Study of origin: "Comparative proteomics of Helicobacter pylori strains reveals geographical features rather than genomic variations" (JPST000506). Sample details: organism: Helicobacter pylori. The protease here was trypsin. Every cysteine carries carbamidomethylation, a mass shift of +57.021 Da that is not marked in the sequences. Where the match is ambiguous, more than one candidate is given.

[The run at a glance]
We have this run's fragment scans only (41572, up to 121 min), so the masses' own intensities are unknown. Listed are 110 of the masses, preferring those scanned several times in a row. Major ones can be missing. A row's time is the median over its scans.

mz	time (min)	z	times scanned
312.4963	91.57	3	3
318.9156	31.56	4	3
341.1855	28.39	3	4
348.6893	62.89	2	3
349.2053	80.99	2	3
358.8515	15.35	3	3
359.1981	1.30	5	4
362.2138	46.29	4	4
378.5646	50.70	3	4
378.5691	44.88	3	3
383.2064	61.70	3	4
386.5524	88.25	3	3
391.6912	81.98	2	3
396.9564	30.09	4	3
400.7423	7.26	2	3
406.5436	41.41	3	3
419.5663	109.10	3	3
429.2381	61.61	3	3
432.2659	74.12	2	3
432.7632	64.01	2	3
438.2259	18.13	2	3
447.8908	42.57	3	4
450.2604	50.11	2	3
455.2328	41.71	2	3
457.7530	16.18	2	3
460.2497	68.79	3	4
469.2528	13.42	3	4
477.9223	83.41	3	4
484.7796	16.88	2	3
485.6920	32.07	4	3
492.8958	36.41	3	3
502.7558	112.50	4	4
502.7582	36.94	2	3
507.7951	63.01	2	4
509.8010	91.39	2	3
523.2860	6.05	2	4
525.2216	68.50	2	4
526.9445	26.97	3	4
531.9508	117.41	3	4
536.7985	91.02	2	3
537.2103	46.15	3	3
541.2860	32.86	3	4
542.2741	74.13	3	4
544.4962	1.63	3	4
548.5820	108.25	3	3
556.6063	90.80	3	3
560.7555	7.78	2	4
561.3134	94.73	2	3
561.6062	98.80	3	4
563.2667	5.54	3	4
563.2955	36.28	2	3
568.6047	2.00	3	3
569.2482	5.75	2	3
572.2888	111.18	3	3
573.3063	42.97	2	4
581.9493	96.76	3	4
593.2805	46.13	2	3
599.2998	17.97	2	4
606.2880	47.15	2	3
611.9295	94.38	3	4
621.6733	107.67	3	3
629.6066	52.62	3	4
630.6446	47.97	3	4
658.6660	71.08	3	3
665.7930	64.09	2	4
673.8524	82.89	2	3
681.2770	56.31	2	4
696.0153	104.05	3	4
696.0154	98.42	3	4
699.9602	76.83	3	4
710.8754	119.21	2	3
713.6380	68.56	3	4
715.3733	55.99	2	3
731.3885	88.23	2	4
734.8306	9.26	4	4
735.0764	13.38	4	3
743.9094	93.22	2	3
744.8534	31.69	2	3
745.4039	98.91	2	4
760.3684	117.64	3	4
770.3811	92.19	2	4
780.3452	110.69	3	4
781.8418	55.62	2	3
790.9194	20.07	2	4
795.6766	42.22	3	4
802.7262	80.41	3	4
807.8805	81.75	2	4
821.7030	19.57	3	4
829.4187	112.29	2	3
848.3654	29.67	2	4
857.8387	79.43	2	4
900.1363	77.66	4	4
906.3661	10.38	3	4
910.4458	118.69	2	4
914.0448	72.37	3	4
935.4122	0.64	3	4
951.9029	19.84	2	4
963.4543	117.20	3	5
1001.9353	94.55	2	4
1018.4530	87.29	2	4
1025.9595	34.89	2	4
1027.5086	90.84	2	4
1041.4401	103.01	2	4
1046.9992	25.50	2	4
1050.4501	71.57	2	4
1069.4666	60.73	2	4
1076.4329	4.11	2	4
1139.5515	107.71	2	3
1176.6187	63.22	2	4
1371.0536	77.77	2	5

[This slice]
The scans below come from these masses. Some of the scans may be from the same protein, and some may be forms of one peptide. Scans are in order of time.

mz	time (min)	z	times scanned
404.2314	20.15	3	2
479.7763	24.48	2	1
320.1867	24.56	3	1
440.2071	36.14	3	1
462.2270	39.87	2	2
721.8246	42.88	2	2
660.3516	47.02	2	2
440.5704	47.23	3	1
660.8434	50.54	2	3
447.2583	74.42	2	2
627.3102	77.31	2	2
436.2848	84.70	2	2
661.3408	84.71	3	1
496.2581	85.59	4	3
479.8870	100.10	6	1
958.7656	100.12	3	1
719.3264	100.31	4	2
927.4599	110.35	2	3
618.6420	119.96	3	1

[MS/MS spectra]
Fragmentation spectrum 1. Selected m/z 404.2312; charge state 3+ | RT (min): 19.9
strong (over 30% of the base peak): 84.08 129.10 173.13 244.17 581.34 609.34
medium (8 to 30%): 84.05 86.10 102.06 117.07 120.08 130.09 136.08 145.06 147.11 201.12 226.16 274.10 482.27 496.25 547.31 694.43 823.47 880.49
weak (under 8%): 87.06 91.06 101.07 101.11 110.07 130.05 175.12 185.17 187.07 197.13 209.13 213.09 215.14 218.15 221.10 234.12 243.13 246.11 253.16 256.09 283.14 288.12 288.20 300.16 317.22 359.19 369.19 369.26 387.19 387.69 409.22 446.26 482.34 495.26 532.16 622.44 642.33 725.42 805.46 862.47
Peptide: SGEIVLRPDPK
Conf.: 0.99
Other possibilities: none close
From: Neuraminyllactose-binding hemagglutinin (F7218_04580, A0A1Q4MYX9)
Labelled peaks: E-H2O immonium (84.05) | K-NH3 immonium (84.08) | L/I immonium (86.10) | K immonium (101.11) | E immonium (102.06) | a2 (117.07) | y1-H2O (129.10) | y1-NH3 (130.09) | b2 (145.06) | y1 (147.11) | y2-H2O (226.16) | y2 (244.17) | a3 (246.11) | b3-H2O (256.09) | b3 (274.10) | internal GEI (300.16) | y3 (359.19) | internal RPD (369.19) | internal VLR (369.26) | b4 (387.19) | internal LRPD (482.27)

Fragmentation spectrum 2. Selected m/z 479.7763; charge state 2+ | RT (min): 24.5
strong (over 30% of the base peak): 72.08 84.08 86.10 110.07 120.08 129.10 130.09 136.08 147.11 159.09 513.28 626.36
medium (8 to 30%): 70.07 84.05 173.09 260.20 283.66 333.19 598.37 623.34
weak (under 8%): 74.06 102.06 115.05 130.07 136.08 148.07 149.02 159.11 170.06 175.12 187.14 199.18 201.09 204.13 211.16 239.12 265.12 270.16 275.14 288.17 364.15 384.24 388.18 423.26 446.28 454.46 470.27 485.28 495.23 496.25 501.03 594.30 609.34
Peptide: RVQELWK
Conf.: 0.90
Other possibilities: none close
From: GTP cyclohydrolase 1 (folE, P56462)
Labelled peaks: V immonium (72.08) | E-H2O immonium (84.05) | K-NH3 immonium (84.08) | L/I immonium (86.10) | E immonium (102.06) | y1-H2O (129.10) | y1-NH3 (130.09) | y1 (147.11) | W immonium (159.09) | y2 (333.19) | b3 (384.24) | y3 (446.28) | a4 (485.28) | b4 (513.28) | a5 (598.37) | b5-NH3 (609.34) | b5 (626.36)

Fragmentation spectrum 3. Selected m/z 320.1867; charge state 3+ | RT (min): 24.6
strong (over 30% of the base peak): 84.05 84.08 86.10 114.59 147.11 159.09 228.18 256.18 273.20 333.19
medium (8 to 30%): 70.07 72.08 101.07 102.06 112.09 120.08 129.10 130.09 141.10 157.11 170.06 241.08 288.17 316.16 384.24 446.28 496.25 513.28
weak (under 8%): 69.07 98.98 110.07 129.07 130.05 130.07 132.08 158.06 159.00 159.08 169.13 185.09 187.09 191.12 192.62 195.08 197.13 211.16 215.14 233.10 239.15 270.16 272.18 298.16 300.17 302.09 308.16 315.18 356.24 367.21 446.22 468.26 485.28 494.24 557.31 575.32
The same neutral mass as scan 2, at another charge and at about the same time. Recurring here: scan 2's b3, b4, y1, y2 and y3.
Peptide: RVQELWK
Conf.: 0.99
Other possibilities: none close
From: GTP cyclohydrolase 1 (folE, P56462)
Labelled peaks: V immonium (72.08) | E-H2O immonium (84.05) | K-NH3 immonium (84.08) | L/I immonium (86.10) | Q immonium (101.07) | E immonium (102.06) | R-NH3 immonium (112.09) | b2-NH3(2+) (120.08) | y1-H2O (129.10) | y1-NH3 (130.09) | y1 (147.11) | W immonium (159.09) | b3(2+) (192.62) | a2 (228.18) | b2-NH3 (239.15) | b2 (256.18) | internal LW-CO (272.18) | internal LW (300.17) | y2-H2O (315.18) | y2-NH3 (316.16) | y2 (333.19) | a3 (356.24) | b3-NH3 (367.21) | b3 (384.24) | y3 (446.28) | a4 (485.28) | b4-NH3 (496.25) | b4 (513.28) | y4-H2O (557.31) | y4 (575.32)

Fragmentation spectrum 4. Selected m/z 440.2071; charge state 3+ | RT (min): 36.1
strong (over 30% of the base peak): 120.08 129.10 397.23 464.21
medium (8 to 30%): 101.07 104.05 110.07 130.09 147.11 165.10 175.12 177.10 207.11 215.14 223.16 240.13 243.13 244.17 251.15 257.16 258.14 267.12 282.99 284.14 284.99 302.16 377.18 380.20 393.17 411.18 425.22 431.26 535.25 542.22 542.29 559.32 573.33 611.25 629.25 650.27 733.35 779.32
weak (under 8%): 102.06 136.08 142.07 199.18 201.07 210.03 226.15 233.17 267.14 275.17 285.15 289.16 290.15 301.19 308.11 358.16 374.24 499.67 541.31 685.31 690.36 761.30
Peptide: HLCMSMQGVQK
Conf.: 0.99
Other possibilities: none close
From: GTP cyclohydrolase 1 (folE, P56462)
Labelled peaks: Q immonium (101.07) | M immonium (104.05) | H immonium (110.07) | y1-H2O (129.10) | y1-NH3 (130.09) | y1 (147.11) | a2 (223.16) | b2 (251.15) | y2-H2O (257.16) | y2-NH3 (258.14) | y2 (275.17) | y3 (374.24) | b3-H2O (393.17) | b3 (411.18) | y4 (431.26) | b4 (542.22) | y5-NH3 (542.29) | y5 (559.32) | b5-H2O (611.25) | b5 (629.25) | y6 (690.36)

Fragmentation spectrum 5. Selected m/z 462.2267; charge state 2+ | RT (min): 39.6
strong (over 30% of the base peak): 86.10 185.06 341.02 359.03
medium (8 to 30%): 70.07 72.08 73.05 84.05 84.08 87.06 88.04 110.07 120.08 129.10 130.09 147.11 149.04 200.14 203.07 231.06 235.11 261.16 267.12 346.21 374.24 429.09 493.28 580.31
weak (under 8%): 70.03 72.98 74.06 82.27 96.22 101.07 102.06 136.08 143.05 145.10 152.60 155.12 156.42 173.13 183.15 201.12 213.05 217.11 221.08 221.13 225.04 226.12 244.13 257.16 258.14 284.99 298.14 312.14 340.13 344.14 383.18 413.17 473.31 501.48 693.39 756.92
Peptide: DDLSFAQK
Conf.: 0.99
Other possibilities: none close
From: Neuraminyllactose-binding hemagglutinin (F7218_04580, A0A1Q4MYX9)
Labelled peaks: Q-NH3 immonium (84.05) | K-NH3 immonium (84.08) | L/I immonium (86.10) | a1 (88.04) | Q immonium (101.07) | F immonium (120.08) | y1-H2O (129.10) | y1-NH3 (130.09) | y1 (147.11) | a2 (203.07) | b2-H2O (213.05) | b2 (231.06) | y2-H2O (257.16) | y2-NH3 (258.14) | b3 (344.14) | y3 (346.21) | b4-H2O (413.17) | y4 (493.28) | y5 (580.31) | y6 (693.39)

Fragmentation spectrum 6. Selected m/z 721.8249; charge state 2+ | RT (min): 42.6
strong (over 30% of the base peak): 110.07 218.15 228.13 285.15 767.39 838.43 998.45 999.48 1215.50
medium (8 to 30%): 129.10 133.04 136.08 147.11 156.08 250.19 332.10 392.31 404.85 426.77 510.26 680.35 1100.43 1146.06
Peptide: LNGCCASGLYEAK
Conf.: 0.99
Other possibilities: none close
From: Carboxynorspermidine/carboxyspermidine decarboxylase (BB468_00470, A0AB36S4D6)
Labelled peaks: y1-H2O (129.10) | C(cam) immonium (133.04) | Y immonium (136.08) | y1 (147.11) | y2 (218.15) | b2 (228.13) | b3 (285.15) | internal NGC (332.10) | y4 (510.26) | y6 (680.35) | y7 (767.39) | y8 (838.43) | y9 (998.45) | y11 (1215.50)

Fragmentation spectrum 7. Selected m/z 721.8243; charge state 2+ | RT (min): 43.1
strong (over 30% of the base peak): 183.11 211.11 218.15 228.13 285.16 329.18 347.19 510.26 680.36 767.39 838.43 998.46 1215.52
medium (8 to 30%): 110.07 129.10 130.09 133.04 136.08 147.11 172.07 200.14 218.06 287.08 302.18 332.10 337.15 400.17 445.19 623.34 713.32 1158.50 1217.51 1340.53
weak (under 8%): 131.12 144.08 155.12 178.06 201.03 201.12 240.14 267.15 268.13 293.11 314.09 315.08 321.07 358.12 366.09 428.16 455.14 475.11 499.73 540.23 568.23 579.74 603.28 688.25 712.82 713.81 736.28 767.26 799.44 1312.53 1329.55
Same precursor as scan 6. Shared peaks include scan 6's y1, y2, y4, y6, y7, y8, y9 and y11.
Peptide: LNGCCASGLYEAK
Conf.: 0.99
Other possibilities: none close
From: Carboxynorspermidine/carboxyspermidine decarboxylase (BB468_00470, A0AB36S4D6)
Labelled peaks: y1-H2O (129.10) | y1-NH3 (130.09) | C(cam) immonium (133.04) | Y immonium (136.08) | internal NG-CO (144.08) | y1 (147.11) | internal NG (172.07) | a2 (200.14) | y2-NH3 (201.12) | b2-NH3 (211.11) | internal GC (218.06) | y2 (218.15) | b2 (228.13) | b3-H2O (267.15) | b3-NH3 (268.13) | b3 (285.16) | internal YE (293.11) | internal CC (321.07) | y3-H2O (329.18) | internal NGC (332.10) | y3 (347.19) | b4-NH3 (428.16) | b4 (445.19) | y9(2+) (499.73) | y4 (510.26) | y10(2+) (579.74) | y5 (623.34) | y6 (680.36) | precursor-H2O(2+) (712.82) | y7 (767.39) | y8 (838.43) | y9 (998.46) | y10 (1158.50) | y11 (1215.52) | y12-NH3 (1312.53) | y12 (1329.55)

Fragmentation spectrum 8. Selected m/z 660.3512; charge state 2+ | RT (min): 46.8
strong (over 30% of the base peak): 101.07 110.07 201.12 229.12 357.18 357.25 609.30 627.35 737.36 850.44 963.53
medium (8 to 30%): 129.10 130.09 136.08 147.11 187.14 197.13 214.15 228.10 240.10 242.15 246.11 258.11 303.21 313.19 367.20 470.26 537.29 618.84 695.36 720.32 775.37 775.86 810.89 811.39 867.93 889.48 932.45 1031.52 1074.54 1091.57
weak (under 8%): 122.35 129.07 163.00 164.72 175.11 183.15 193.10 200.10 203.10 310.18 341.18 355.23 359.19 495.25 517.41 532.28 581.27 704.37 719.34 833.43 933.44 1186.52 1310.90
Peptide: VEQILQNQGYK
Conf.: 0.99
Other possibilities: none close
From: Neuraminyllactose-binding hemagglutinin (F7218_04580, A0A1Q4MYX9)
Labelled peaks: Q immonium (101.07) | y1-H2O (129.10) | y1-NH3 (130.09) | Y immonium (136.08) | y1 (147.11) | a2 (201.12) | internal QI-CO (214.15) | b2 (229.12) | internal EQ-H2O (240.10) | internal QI (242.15) | internal EQ (258.11) | y2 (310.18) | internal QIL (355.23) | b3 (357.18) | y3 (367.20) | b4 (470.26) | y4 (495.25) | y5 (609.30) | y6-NH3 (720.32) | y6 (737.36) | y7 (850.44) | y8 (963.53)

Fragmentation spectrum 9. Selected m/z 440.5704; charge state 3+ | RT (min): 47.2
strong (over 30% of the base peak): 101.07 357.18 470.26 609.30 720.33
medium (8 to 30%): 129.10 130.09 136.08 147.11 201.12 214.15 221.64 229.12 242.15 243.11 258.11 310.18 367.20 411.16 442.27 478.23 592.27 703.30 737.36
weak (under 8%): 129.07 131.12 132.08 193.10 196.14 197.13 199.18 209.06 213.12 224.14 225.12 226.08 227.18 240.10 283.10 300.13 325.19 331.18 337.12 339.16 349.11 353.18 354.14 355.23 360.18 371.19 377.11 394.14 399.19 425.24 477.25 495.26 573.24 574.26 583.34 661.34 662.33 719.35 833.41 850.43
The same neutral mass as scan 8, in a different charge state and at about the same time. Recurring here: scan 8's b4, y1, y2, y3, y4, y5, y6 and y7.
Peptide: VEQILQNQGYK
Conf.: 0.99
Other possibilities: none close
From: Neuraminyllactose-binding hemagglutinin (F7218_04580, A0A1Q4MYX9)
Labelled peaks: Q immonium (101.07) | y1-H2O (129.10) | y1-NH3 (130.09) | Y immonium (136.08) | y1 (147.11) | internal IL-CO (199.18) | a2 (201.12) | internal QI-CO (214.15) | internal IL (227.18) | b2 (229.12) | internal EQ-H2O (240.10) | internal QI (242.15) | internal QN (243.11) | internal EQ (258.11) | internal NQG (300.13) | y2 (310.18) | b3-H2O (339.16) | internal EQI-H2O (353.18) | internal QIL (355.23) | b3 (357.18) | y3 (367.20) | internal EQI (371.19) | a4 (442.27) | b4 (470.26) | y4-H2O (477.25) | y4-NH3 (478.23) | y4 (495.26) | b5 (583.34) | y5-NH3 (592.27) | y5 (609.30) | y6-NH3 (720.33) | y6 (737.36) | y7 (850.43)

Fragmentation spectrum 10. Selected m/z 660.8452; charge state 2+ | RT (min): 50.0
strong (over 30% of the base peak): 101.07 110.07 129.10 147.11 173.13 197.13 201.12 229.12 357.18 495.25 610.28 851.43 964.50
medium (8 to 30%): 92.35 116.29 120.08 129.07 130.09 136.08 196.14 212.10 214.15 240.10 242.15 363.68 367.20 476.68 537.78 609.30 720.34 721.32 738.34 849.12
Against scan 9, the neutral mass is about 0.99 Da heavier. Shared peaks include that scan's b2, b3, y1, y3 and y4. Moved by the same mass: scan 9's y5 to 610.28, y6 to 738.34, y7 to 851.43.
Peptide: VEQILQN(deam)QGYK
Conf.: 0.95
Other possibilities: none close
From: Neuraminyllactose-binding hemagglutinin (F7218_04580, A0A1Q4MYX9)
Labelled peaks: Q immonium (101.07) | y1-H2O (129.10) | y1-NH3 (130.09) | Y immonium (136.08) | y1 (147.11) | a2 (201.12) | internal QI-CO (214.15) | b2 (229.12) | internal QI (242.15) | b3 (357.18) | y3 (367.20) | y4 (495.25) | y5 (610.28) | y6-NH3 (721.32) | y6 (738.34) | y7 (851.43) | y8 (964.50)

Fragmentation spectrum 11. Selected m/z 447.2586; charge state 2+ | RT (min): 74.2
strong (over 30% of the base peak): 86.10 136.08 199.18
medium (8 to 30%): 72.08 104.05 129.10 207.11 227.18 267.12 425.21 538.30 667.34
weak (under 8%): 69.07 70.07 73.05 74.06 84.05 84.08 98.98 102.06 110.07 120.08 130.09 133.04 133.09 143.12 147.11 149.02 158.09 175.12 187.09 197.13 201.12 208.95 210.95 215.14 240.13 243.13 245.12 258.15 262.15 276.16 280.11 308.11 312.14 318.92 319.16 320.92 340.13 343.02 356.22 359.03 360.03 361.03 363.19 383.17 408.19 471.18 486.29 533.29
Peptide: LIEIYSR
Conf.: 0.98
Other possibilities: none close
From: GTP cyclohydrolase 1 (folE, P56462)
Labelled peaks: E-H2O immonium (84.05) | L/I immonium (86.10) | E immonium (102.06) | Y immonium (136.08) | y1-NH3 (158.09) | y1 (175.12) | a2 (199.18) | internal IE-CO (215.14) | b2 (227.18) | internal IE (243.13) | y2-NH3 (245.12) | y2 (262.15) | b3 (356.22) | y3-NH3 (408.19) | y3 (425.21) | y4 (538.30) | y5 (667.34)

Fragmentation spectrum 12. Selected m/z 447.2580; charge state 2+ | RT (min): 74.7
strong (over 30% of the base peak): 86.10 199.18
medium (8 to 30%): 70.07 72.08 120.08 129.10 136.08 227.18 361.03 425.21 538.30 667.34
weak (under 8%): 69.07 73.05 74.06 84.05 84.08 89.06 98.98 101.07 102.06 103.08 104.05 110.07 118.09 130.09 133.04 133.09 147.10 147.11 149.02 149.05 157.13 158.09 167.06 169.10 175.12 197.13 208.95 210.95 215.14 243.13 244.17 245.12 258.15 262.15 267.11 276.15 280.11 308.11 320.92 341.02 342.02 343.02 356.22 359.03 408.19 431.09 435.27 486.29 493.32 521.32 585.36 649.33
The same precursor as scan 11. Recurring here: that scan's b2, b3, y1, y2, y3, y4 and y5.
Peptide: LIEIYSR
Conf.: 0.99
Other possibilities: none close
From: GTP cyclohydrolase 1 (folE, P56462)
Labelled peaks: E-H2O immonium (84.05) | L/I immonium (86.10) | E immonium (102.06) | Y immonium (136.08) | y1-NH3 (158.09) | y1 (175.12) | a2 (199.18) | internal IE-CO (215.14) | b2 (227.18) | internal IE (243.13) | y2-NH3 (245.12) | y2 (262.15) | b3 (356.22) | y3-NH3 (408.19) | y3 (425.21) | y4 (538.30) | y5-H2O (649.33) | y5 (667.34)

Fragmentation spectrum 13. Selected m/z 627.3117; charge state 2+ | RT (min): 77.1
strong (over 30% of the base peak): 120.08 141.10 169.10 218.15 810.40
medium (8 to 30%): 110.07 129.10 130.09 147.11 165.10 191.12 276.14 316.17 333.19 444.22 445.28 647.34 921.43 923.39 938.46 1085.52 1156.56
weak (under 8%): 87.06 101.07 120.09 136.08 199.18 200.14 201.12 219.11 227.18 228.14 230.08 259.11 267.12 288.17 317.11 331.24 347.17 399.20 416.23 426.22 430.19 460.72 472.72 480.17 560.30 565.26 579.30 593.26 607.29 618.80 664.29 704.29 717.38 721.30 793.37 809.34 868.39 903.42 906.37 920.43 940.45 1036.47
Peptide: PAFQYSDNIAK
Conf.: 0.99
Other possibilities: none close
From: Neuraminyllactose-binding hemagglutinin (F7218_04580, A0A1Q4MYX9)
Labelled peaks: N immonium (87.06) | Q immonium (101.07) | F immonium (120.08) | y1-H2O (129.10) | y1-NH3 (130.09) | Y immonium (136.08) | a2 (141.10) | y1 (147.11) | b2 (169.10) | internal AF-CO (191.12) | y2-H2O (200.14) | y2-NH3 (201.12) | y2 (218.15) | internal AF (219.11) | internal NI (228.14) | internal DN (230.08) | internal FQ (276.14) | a3 (288.17) | b3 (316.17) | internal SDN (317.11) | y3 (331.24) | internal AFQ (347.17) | a4 (416.23) | b4-H2O (426.22) | internal SDNI (430.19) | b4 (444.22) | y4 (445.28) | y8-H2O(2+) (460.72) | internal YSDN (480.17) | y5 (560.30) | b5 (607.29) | precursor-NH3(2+) (618.80) | y6 (647.34) | y7-NH3 (793.37) | b7 (809.34) | y7 (810.40) | b8-NH3 (906.37) | y8-NH3 (921.43) | b8 (923.39) | y8 (938.46) | b9 (1036.47) | y9 (1085.52) | y10 (1156.56)

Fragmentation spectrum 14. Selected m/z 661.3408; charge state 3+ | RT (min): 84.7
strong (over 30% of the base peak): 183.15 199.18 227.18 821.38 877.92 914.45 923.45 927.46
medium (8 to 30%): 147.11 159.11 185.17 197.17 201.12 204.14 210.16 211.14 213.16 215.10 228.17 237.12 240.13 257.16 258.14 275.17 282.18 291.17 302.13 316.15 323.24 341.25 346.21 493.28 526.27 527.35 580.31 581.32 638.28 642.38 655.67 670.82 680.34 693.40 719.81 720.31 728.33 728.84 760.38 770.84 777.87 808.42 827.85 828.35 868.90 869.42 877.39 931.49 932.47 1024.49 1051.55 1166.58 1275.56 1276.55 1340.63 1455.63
Peptide: VISVDSSDKDDLSFAQKK
Conf.: 0.60
Other possibilities: none close
From: Neuraminyllactose-binding hemagglutinin (F7218_04580, A0A1Q4MYX9), if the peptide is right
Labelled peaks: y1 (147.11) | a2 (185.17) | b2 (213.16) | b3-H2O (282.18) | y9(2+) (526.27) | y10-H2O(2+) (581.32) | precursor-NH3(3+) (655.67) | b9-NH3 (914.45) | b9 (931.49) | y9 (1051.55)

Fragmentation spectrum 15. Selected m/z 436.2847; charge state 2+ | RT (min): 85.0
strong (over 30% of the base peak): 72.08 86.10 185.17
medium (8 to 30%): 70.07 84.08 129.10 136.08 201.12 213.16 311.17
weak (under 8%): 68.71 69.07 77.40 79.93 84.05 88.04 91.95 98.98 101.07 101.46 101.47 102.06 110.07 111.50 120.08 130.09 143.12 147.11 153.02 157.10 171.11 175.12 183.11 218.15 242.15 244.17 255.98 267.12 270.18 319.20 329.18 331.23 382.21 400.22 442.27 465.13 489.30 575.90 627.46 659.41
Peptide: IVGISAIAK
Conf.: 0.99
Other possibilities: none close
From: GTP cyclohydrolase 1 (folE, P56462)
Labelled peaks: V immonium (72.08) | K-NH3 immonium (84.08) | L/I immonium (86.10) | y1-H2O (129.10) | y1-NH3 (130.09) | internal GI-CO (143.12) | y1 (147.11) | internal VG (157.10) | internal GI (171.11) | a2 (185.17) | y2-NH3 (201.12) | b2 (213.16) | y2 (218.15) | b3 (270.18) | internal GISA (329.18) | y3 (331.23) | y5 (489.30) | y7 (659.41)

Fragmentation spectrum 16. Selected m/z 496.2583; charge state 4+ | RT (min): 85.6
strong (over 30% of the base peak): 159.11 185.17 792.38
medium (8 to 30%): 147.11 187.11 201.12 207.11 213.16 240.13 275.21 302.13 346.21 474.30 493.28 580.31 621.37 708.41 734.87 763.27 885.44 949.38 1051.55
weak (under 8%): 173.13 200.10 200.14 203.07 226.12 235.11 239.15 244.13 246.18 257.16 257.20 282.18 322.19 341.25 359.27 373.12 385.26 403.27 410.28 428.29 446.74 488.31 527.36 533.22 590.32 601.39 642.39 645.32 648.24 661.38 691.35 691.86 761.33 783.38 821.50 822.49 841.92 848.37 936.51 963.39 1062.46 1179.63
Peptide: VISVDSSDKDDLSFAQKK
Conf.: 0.99
Other possibilities: none close
From: Neuraminyllactose-binding hemagglutinin (F7218_04580, A0A1Q4MYX9)
Labelled peaks: y1 (147.11) | internal SV-CO (159.11) | internal IS-CO (173.13) | a2 (185.17) | internal SV (187.11) | internal AQ (200.10) | internal IS (201.12) | internal DS (203.07) | internal SF-CO (207.11) | b2 (213.16) | internal SF (235.11) | internal DK (244.13) | internal QK (257.16) | y2-H2O (257.20) | y2 (275.21) | b3-H2O (282.18) | internal SVD (302.13) | y3-H2O (385.26) | y3 (403.27) | y4 (474.30) | y10(2+) (590.32) | y5 (621.37) | y12(2+) (691.35) | y12(2+) 13C (691.86) | y6 (708.41) | y13(2+) (734.87) | y14-H2O(2+) (783.38) | y14(2+) (792.38) | y15(2+) (841.92) | y16(2+) (885.44) | y8 (936.51) | y9 (1051.55)

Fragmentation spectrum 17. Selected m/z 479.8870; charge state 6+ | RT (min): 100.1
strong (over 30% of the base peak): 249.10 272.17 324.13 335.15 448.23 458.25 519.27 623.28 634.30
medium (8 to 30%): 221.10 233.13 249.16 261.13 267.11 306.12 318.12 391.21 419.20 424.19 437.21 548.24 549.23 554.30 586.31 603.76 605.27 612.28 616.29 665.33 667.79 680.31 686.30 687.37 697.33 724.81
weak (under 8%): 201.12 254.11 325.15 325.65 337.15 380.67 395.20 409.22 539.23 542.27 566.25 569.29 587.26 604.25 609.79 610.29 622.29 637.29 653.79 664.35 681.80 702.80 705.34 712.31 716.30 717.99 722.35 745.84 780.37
Peptide: EHGLEGVSGLHFHTHCEQNADALCR
Conf.: 0.90
Other possibilities: none close
From: Carboxynorspermidine/carboxyspermidine decarboxylase (BB468_00470, A0AB36S4D6)
Labelled peaks: b2-H2O (249.10) | b2 (267.11) | b3-H2O (306.12) | y2-NH3 (318.12) | b3 (324.13) | y2 (335.15) | a4 (409.22) | b4-H2O (419.20) | b4 (437.21) | y3 (448.23) | y4 (519.27) | b5-H2O (548.24) | b5 (566.25) | b6-H2O (605.27) | y5-H2O (616.29) | b6 (623.28) | y5 (634.30) | y6 (705.34) | b7 (722.35)

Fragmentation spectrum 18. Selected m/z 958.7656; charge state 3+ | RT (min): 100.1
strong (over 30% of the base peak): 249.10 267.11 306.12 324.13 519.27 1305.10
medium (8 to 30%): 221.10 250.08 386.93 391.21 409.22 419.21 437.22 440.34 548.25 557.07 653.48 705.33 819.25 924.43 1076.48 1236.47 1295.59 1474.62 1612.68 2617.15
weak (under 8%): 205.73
The same neutral mass as scan 17, at another charge and at about the same time. The peaks in common include scan 17's b2, b3, b4, y4 and y6.
Peptide: EHGLEGVSGLHFHTHCEQNADALCR
Conf.: 0.90
Other possibilities: none close
From: Carboxynorspermidine/carboxyspermidine decarboxylase (BB468_00470, A0AB36S4D6)
Labelled peaks: b2-H2O (249.10) | b2 (267.11) | b3-H2O (306.12) | b3 (324.13) | a4 (409.22) | b4-H2O (419.21) | b4 (437.22) | y4 (519.27) | b5-H2O (548.25) | y6 (705.33) | y9 (1076.48) | y23-H2O(2+) (1295.59) | y12 (1474.62)

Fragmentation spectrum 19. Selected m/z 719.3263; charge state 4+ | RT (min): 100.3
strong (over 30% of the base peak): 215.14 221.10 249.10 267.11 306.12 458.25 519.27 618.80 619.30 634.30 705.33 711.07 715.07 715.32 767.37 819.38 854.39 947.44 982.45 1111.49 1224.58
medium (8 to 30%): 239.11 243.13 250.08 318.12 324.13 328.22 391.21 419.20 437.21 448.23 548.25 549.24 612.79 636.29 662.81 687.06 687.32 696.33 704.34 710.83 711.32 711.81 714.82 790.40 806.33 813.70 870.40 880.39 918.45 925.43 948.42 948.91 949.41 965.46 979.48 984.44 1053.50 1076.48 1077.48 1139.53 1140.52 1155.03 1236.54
Same neutral mass as scan 18, in a different charge state and at about the same time. The peaks in common include scan 18's b2, b3, b4, y4, y6 and y9.
Peptide: EHGLEGVSGLHFHTHCEQNADALCR
Conf.: 0.99
Other possibilities: none close
From: Carboxynorspermidine/carboxyspermidine decarboxylase (BB468_00470, A0AB36S4D6)
Labelled peaks: internal LE-CO (215.14) | a2 (239.11) | internal LE (243.13) | b2-H2O (249.10) | b2 (267.11) | b3-H2O (306.12) | y2-NH3 (318.12) | b3 (324.13) | b4-H2O (419.20) | b4 (437.21) | y3 (448.23) | y4 (519.27) | b5-H2O (548.25) | y5 (634.30) | y24(4+) (687.06) | y24(4+) 13C (687.32) | b7-H2O (704.34) | y6 (705.33) | precursor-H2O(4+) (714.82) | precursor-NH3(4+) (715.07) | precursor-NH3(4+) 13C (715.32) | y13(2+) (806.33) | y7 (819.38) | y8 (947.44) | b10 (979.48) | y9 (1076.48) | y9 13C (1077.48) | y20(2+) (1155.03)

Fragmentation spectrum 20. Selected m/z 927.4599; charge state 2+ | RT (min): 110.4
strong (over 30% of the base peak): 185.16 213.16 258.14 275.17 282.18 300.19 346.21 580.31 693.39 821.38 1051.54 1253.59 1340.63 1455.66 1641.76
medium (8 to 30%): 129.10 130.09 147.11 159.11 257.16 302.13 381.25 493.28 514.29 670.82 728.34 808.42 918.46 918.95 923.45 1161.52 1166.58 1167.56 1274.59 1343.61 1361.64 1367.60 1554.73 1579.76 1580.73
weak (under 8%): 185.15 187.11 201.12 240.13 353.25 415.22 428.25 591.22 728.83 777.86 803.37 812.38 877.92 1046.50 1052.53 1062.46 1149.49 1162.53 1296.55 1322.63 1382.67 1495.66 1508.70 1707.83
Relative to scan 16, this peptide measures about 128.10 Da lighter. The peaks in common include that scan's b2 and y1. Shifted by that mass: scan 16's y3 to 275.17 (y2 here), y4 to 346.21 (y3 here), y5 to 493.28 (y4 here), y6 to 580.31 (y5 here), y8 to 808.42 (y7 here).
Peptide: VISVDSSDKDDLSFAQK
Conf.: 0.99
Other possibilities: none close
From: Neuraminyllactose-binding hemagglutinin (F7218_04580, A0A1Q4MYX9)
Labelled peaks: y1-H2O (129.10) | y1-NH3 (130.09) | y1 (147.11) | internal SV-CO (159.11) | a2 (185.16) | internal SV (187.11) | internal IS (201.12) | b2 (213.16) | y2-H2O (257.16) | y2-NH3 (258.14) | y2 (275.17) | b3-H2O (282.18) | b3 (300.19) | internal SVD (302.13) | y3 (346.21) | b4-H2O (381.25) | internal ISVD (415.22) | y4 (493.28) | b5 (514.29) | y5 (580.31) | y12(2+) (670.82) | y6 (693.39) | y13(2+) (728.34) | y14(2+) (777.86) | b8 (803.37) | y7 (808.42) | y15-H2O(2+) (812.38) | y15(2+) (821.38) | y16(2+) (877.92) | precursor-H2O(2+) (918.46) | precursor-NH3(2+) (918.95) | y8 (923.45) | b10 (1046.50) | y9 (1051.54) | b11 (1161.52) | y10 (1166.58) | y11 (1253.59) | b12 (1274.59) | y12-H2O (1322.63) | y12 (1340.63) | b13-H2O (1343.61) | b13 (1361.64) | y13 (1455.66) | b14 (1508.70) | y14 (1554.73) | b15 (1579.76) | y15 (1641.76) | b16 (1707.83)

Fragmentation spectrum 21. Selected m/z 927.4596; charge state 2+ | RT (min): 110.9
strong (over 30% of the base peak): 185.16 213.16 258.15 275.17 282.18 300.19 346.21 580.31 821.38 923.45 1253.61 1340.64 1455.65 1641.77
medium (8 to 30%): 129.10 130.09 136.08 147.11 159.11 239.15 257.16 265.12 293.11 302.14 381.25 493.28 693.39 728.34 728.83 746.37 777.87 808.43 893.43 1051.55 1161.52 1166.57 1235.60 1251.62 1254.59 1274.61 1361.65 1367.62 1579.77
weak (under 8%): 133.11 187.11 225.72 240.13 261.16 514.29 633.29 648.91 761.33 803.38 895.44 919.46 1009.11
The same precursor as scan 20. Recurring here: scan 20's y10, y11, y12, y13, y13(2+), y14(2+), y15 and y15(2+).
Peptide: VISVDSSDKDDLSFAQK
Conf.: 0.99
Other possibilities: none close
From: Neuraminyllactose-binding hemagglutinin (F7218_04580, A0A1Q4MYX9)
Labelled peaks: y1-H2O (129.10) | y1-NH3 (130.09) | y1 (147.11) | internal SV-CO (159.11) | a2 (185.16) | internal SV (187.11) | b2 (213.16) | y2-H2O (257.16) | y2-NH3 (258.15) | y2 (275.17) | b3-H2O (282.18) | b3 (300.19) | internal SVD (302.14) | y3 (346.21) | b4-H2O (381.25) | y4 (493.28) | b5 (514.29) | y5 (580.31) | y6 (693.39) | y13(2+) (728.34) | y14(2+) (777.87) | b8 (803.38) | y7 (808.43) | y15(2+) (821.38) | y8 (923.45) | y9 (1051.55) | b11 (1161.52) | y10 (1166.57) | y11-H2O (1235.60) | y11 (1253.61) | b12 (1274.61) | y12 (1340.64) | b13 (1361.65) | y13 (1455.65) | b15 (1579.77) | y15 (1641.77)

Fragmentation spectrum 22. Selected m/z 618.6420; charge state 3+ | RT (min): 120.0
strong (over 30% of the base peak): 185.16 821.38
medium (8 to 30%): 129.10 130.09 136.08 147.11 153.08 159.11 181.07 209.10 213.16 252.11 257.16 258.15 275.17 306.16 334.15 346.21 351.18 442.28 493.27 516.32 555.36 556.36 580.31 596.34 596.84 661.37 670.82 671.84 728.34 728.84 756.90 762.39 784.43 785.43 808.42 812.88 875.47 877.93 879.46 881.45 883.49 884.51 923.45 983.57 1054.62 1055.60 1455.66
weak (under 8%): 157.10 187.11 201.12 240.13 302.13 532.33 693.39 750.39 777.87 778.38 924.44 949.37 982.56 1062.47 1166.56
Same neutral mass as scan 21, in a different charge state, but 9 min later. Shared peaks include scan 21's y6, y7, y8, y10, y13, y13(2+), y14(2+) and y15(2+).
Peptide: VISVDSSDKDDLSFAQK
Conf.: 0.99
Other possibilities: none close
From: Neuraminyllactose-binding hemagglutinin (F7218_04580, A0A1Q4MYX9)
Labelled peaks: y1-H2O (129.10) | y1-NH3 (130.09) | y1 (147.11) | a2 (185.16) | b2 (213.16) | y2-H2O (257.16) | y2-NH3 (258.15) | y2 (275.17) | internal SVD (302.13) | y3 (346.21) | y4 (493.27) | y5 (580.31) | y12(2+) (670.82) | y6 (693.39) | y13(2+) (728.34) | y13(2+) 13C (728.84) | y14(2+) (777.87) | y14(2+) 13C (778.38) | y7 (808.42) | y15-NH3(2+) (812.88) | y15(2+) (821.38) | y16(2+) (877.93) | y8 (923.45) | y10 (1166.56) | y13 (1455.66)

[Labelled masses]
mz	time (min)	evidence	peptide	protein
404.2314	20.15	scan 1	SGEIVLRPDPK	Neuraminyllactose-binding hemagglutinin (A0A1Q4MYX9)
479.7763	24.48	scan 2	RVQELWK	folE
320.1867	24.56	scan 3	RVQELWK	folE
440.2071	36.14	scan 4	HLCMSMQGVQK	folE
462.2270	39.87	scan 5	DDLSFAQK	Neuraminyllactose-binding hemagglutinin (A0A1Q4MYX9)
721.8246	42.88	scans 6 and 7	LNGCCASGLYEAK	Carboxynorspermidine/carboxyspermidine decarboxylase (A0AB36S4D6)
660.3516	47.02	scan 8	VEQILQNQGYK	Neuraminyllactose-binding hemagglutinin (A0A1Q4MYX9)
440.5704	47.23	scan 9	VEQILQNQGYK	Neuraminyllactose-binding hemagglutinin (A0A1Q4MYX9)
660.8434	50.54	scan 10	VEQILQN(deam)QGYK	Neuraminyllactose-binding hemagglutinin (A0A1Q4MYX9)
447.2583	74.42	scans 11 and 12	LIEIYSR	folE
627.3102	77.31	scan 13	PAFQYSDNIAK	Neuraminyllactose-binding hemagglutinin (A0A1Q4MYX9)
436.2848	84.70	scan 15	IVGISAIAK	folE
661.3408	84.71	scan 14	VISVDSSDKDDLSFAQKK (uncertain)	Neuraminyllactose-binding hemagglutinin (A0A1Q4MYX9), if the peptide is right
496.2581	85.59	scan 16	VISVDSSDKDDLSFAQKK	Neuraminyllactose-binding hemagglutinin (A0A1Q4MYX9)
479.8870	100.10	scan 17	EHGLEGVSGLHFHTHCEQNADALCR	Carboxynorspermidine/carboxyspermidine decarboxylase (A0AB36S4D6)
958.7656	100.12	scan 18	EHGLEGVSGLHFHTHCEQNADALCR	Carboxynorspermidine/carboxyspermidine decarboxylase (A0AB36S4D6)
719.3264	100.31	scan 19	EHGLEGVSGLHFHTHCEQNADALCR	Carboxynorspermidine/carboxyspermidine decarboxylase (A0AB36S4D6)
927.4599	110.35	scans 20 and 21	VISVDSSDKDDLSFAQK	Neuraminyllactose-binding hemagglutinin (A0A1Q4MYX9)
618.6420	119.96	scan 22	VISVDSSDKDDLSFAQK	Neuraminyllactose-binding hemagglutinin (A0A1Q4MYX9)

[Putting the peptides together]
- Scans 1, 5, 8, 9, 10, 13, 16, 20, 21 and 22: 6 peptides of Neuraminyllactose-binding hemagglutinin (F7218_04580, A0A1Q4MYX9). These scans cover residues 63-73, 87-115 and 124-134 of its 260 residues. Scan 14 may belong here too.
- Scans 2, 3, 4, 11, 12 and 15: 4 peptides of GTP cyclohydrolase 1 (folE, P56462). These scans cover residues 27-33, 92-107 and 140-150 of its 180 residues.
- Scans 6, 7, 17, 18 and 19: 2 peptides of Carboxynorspermidine/carboxyspermidine decarboxylase (BB468_00470, A0AB36S4D6). These scans cover residues 57-69 and 176-200 of its 405 residues.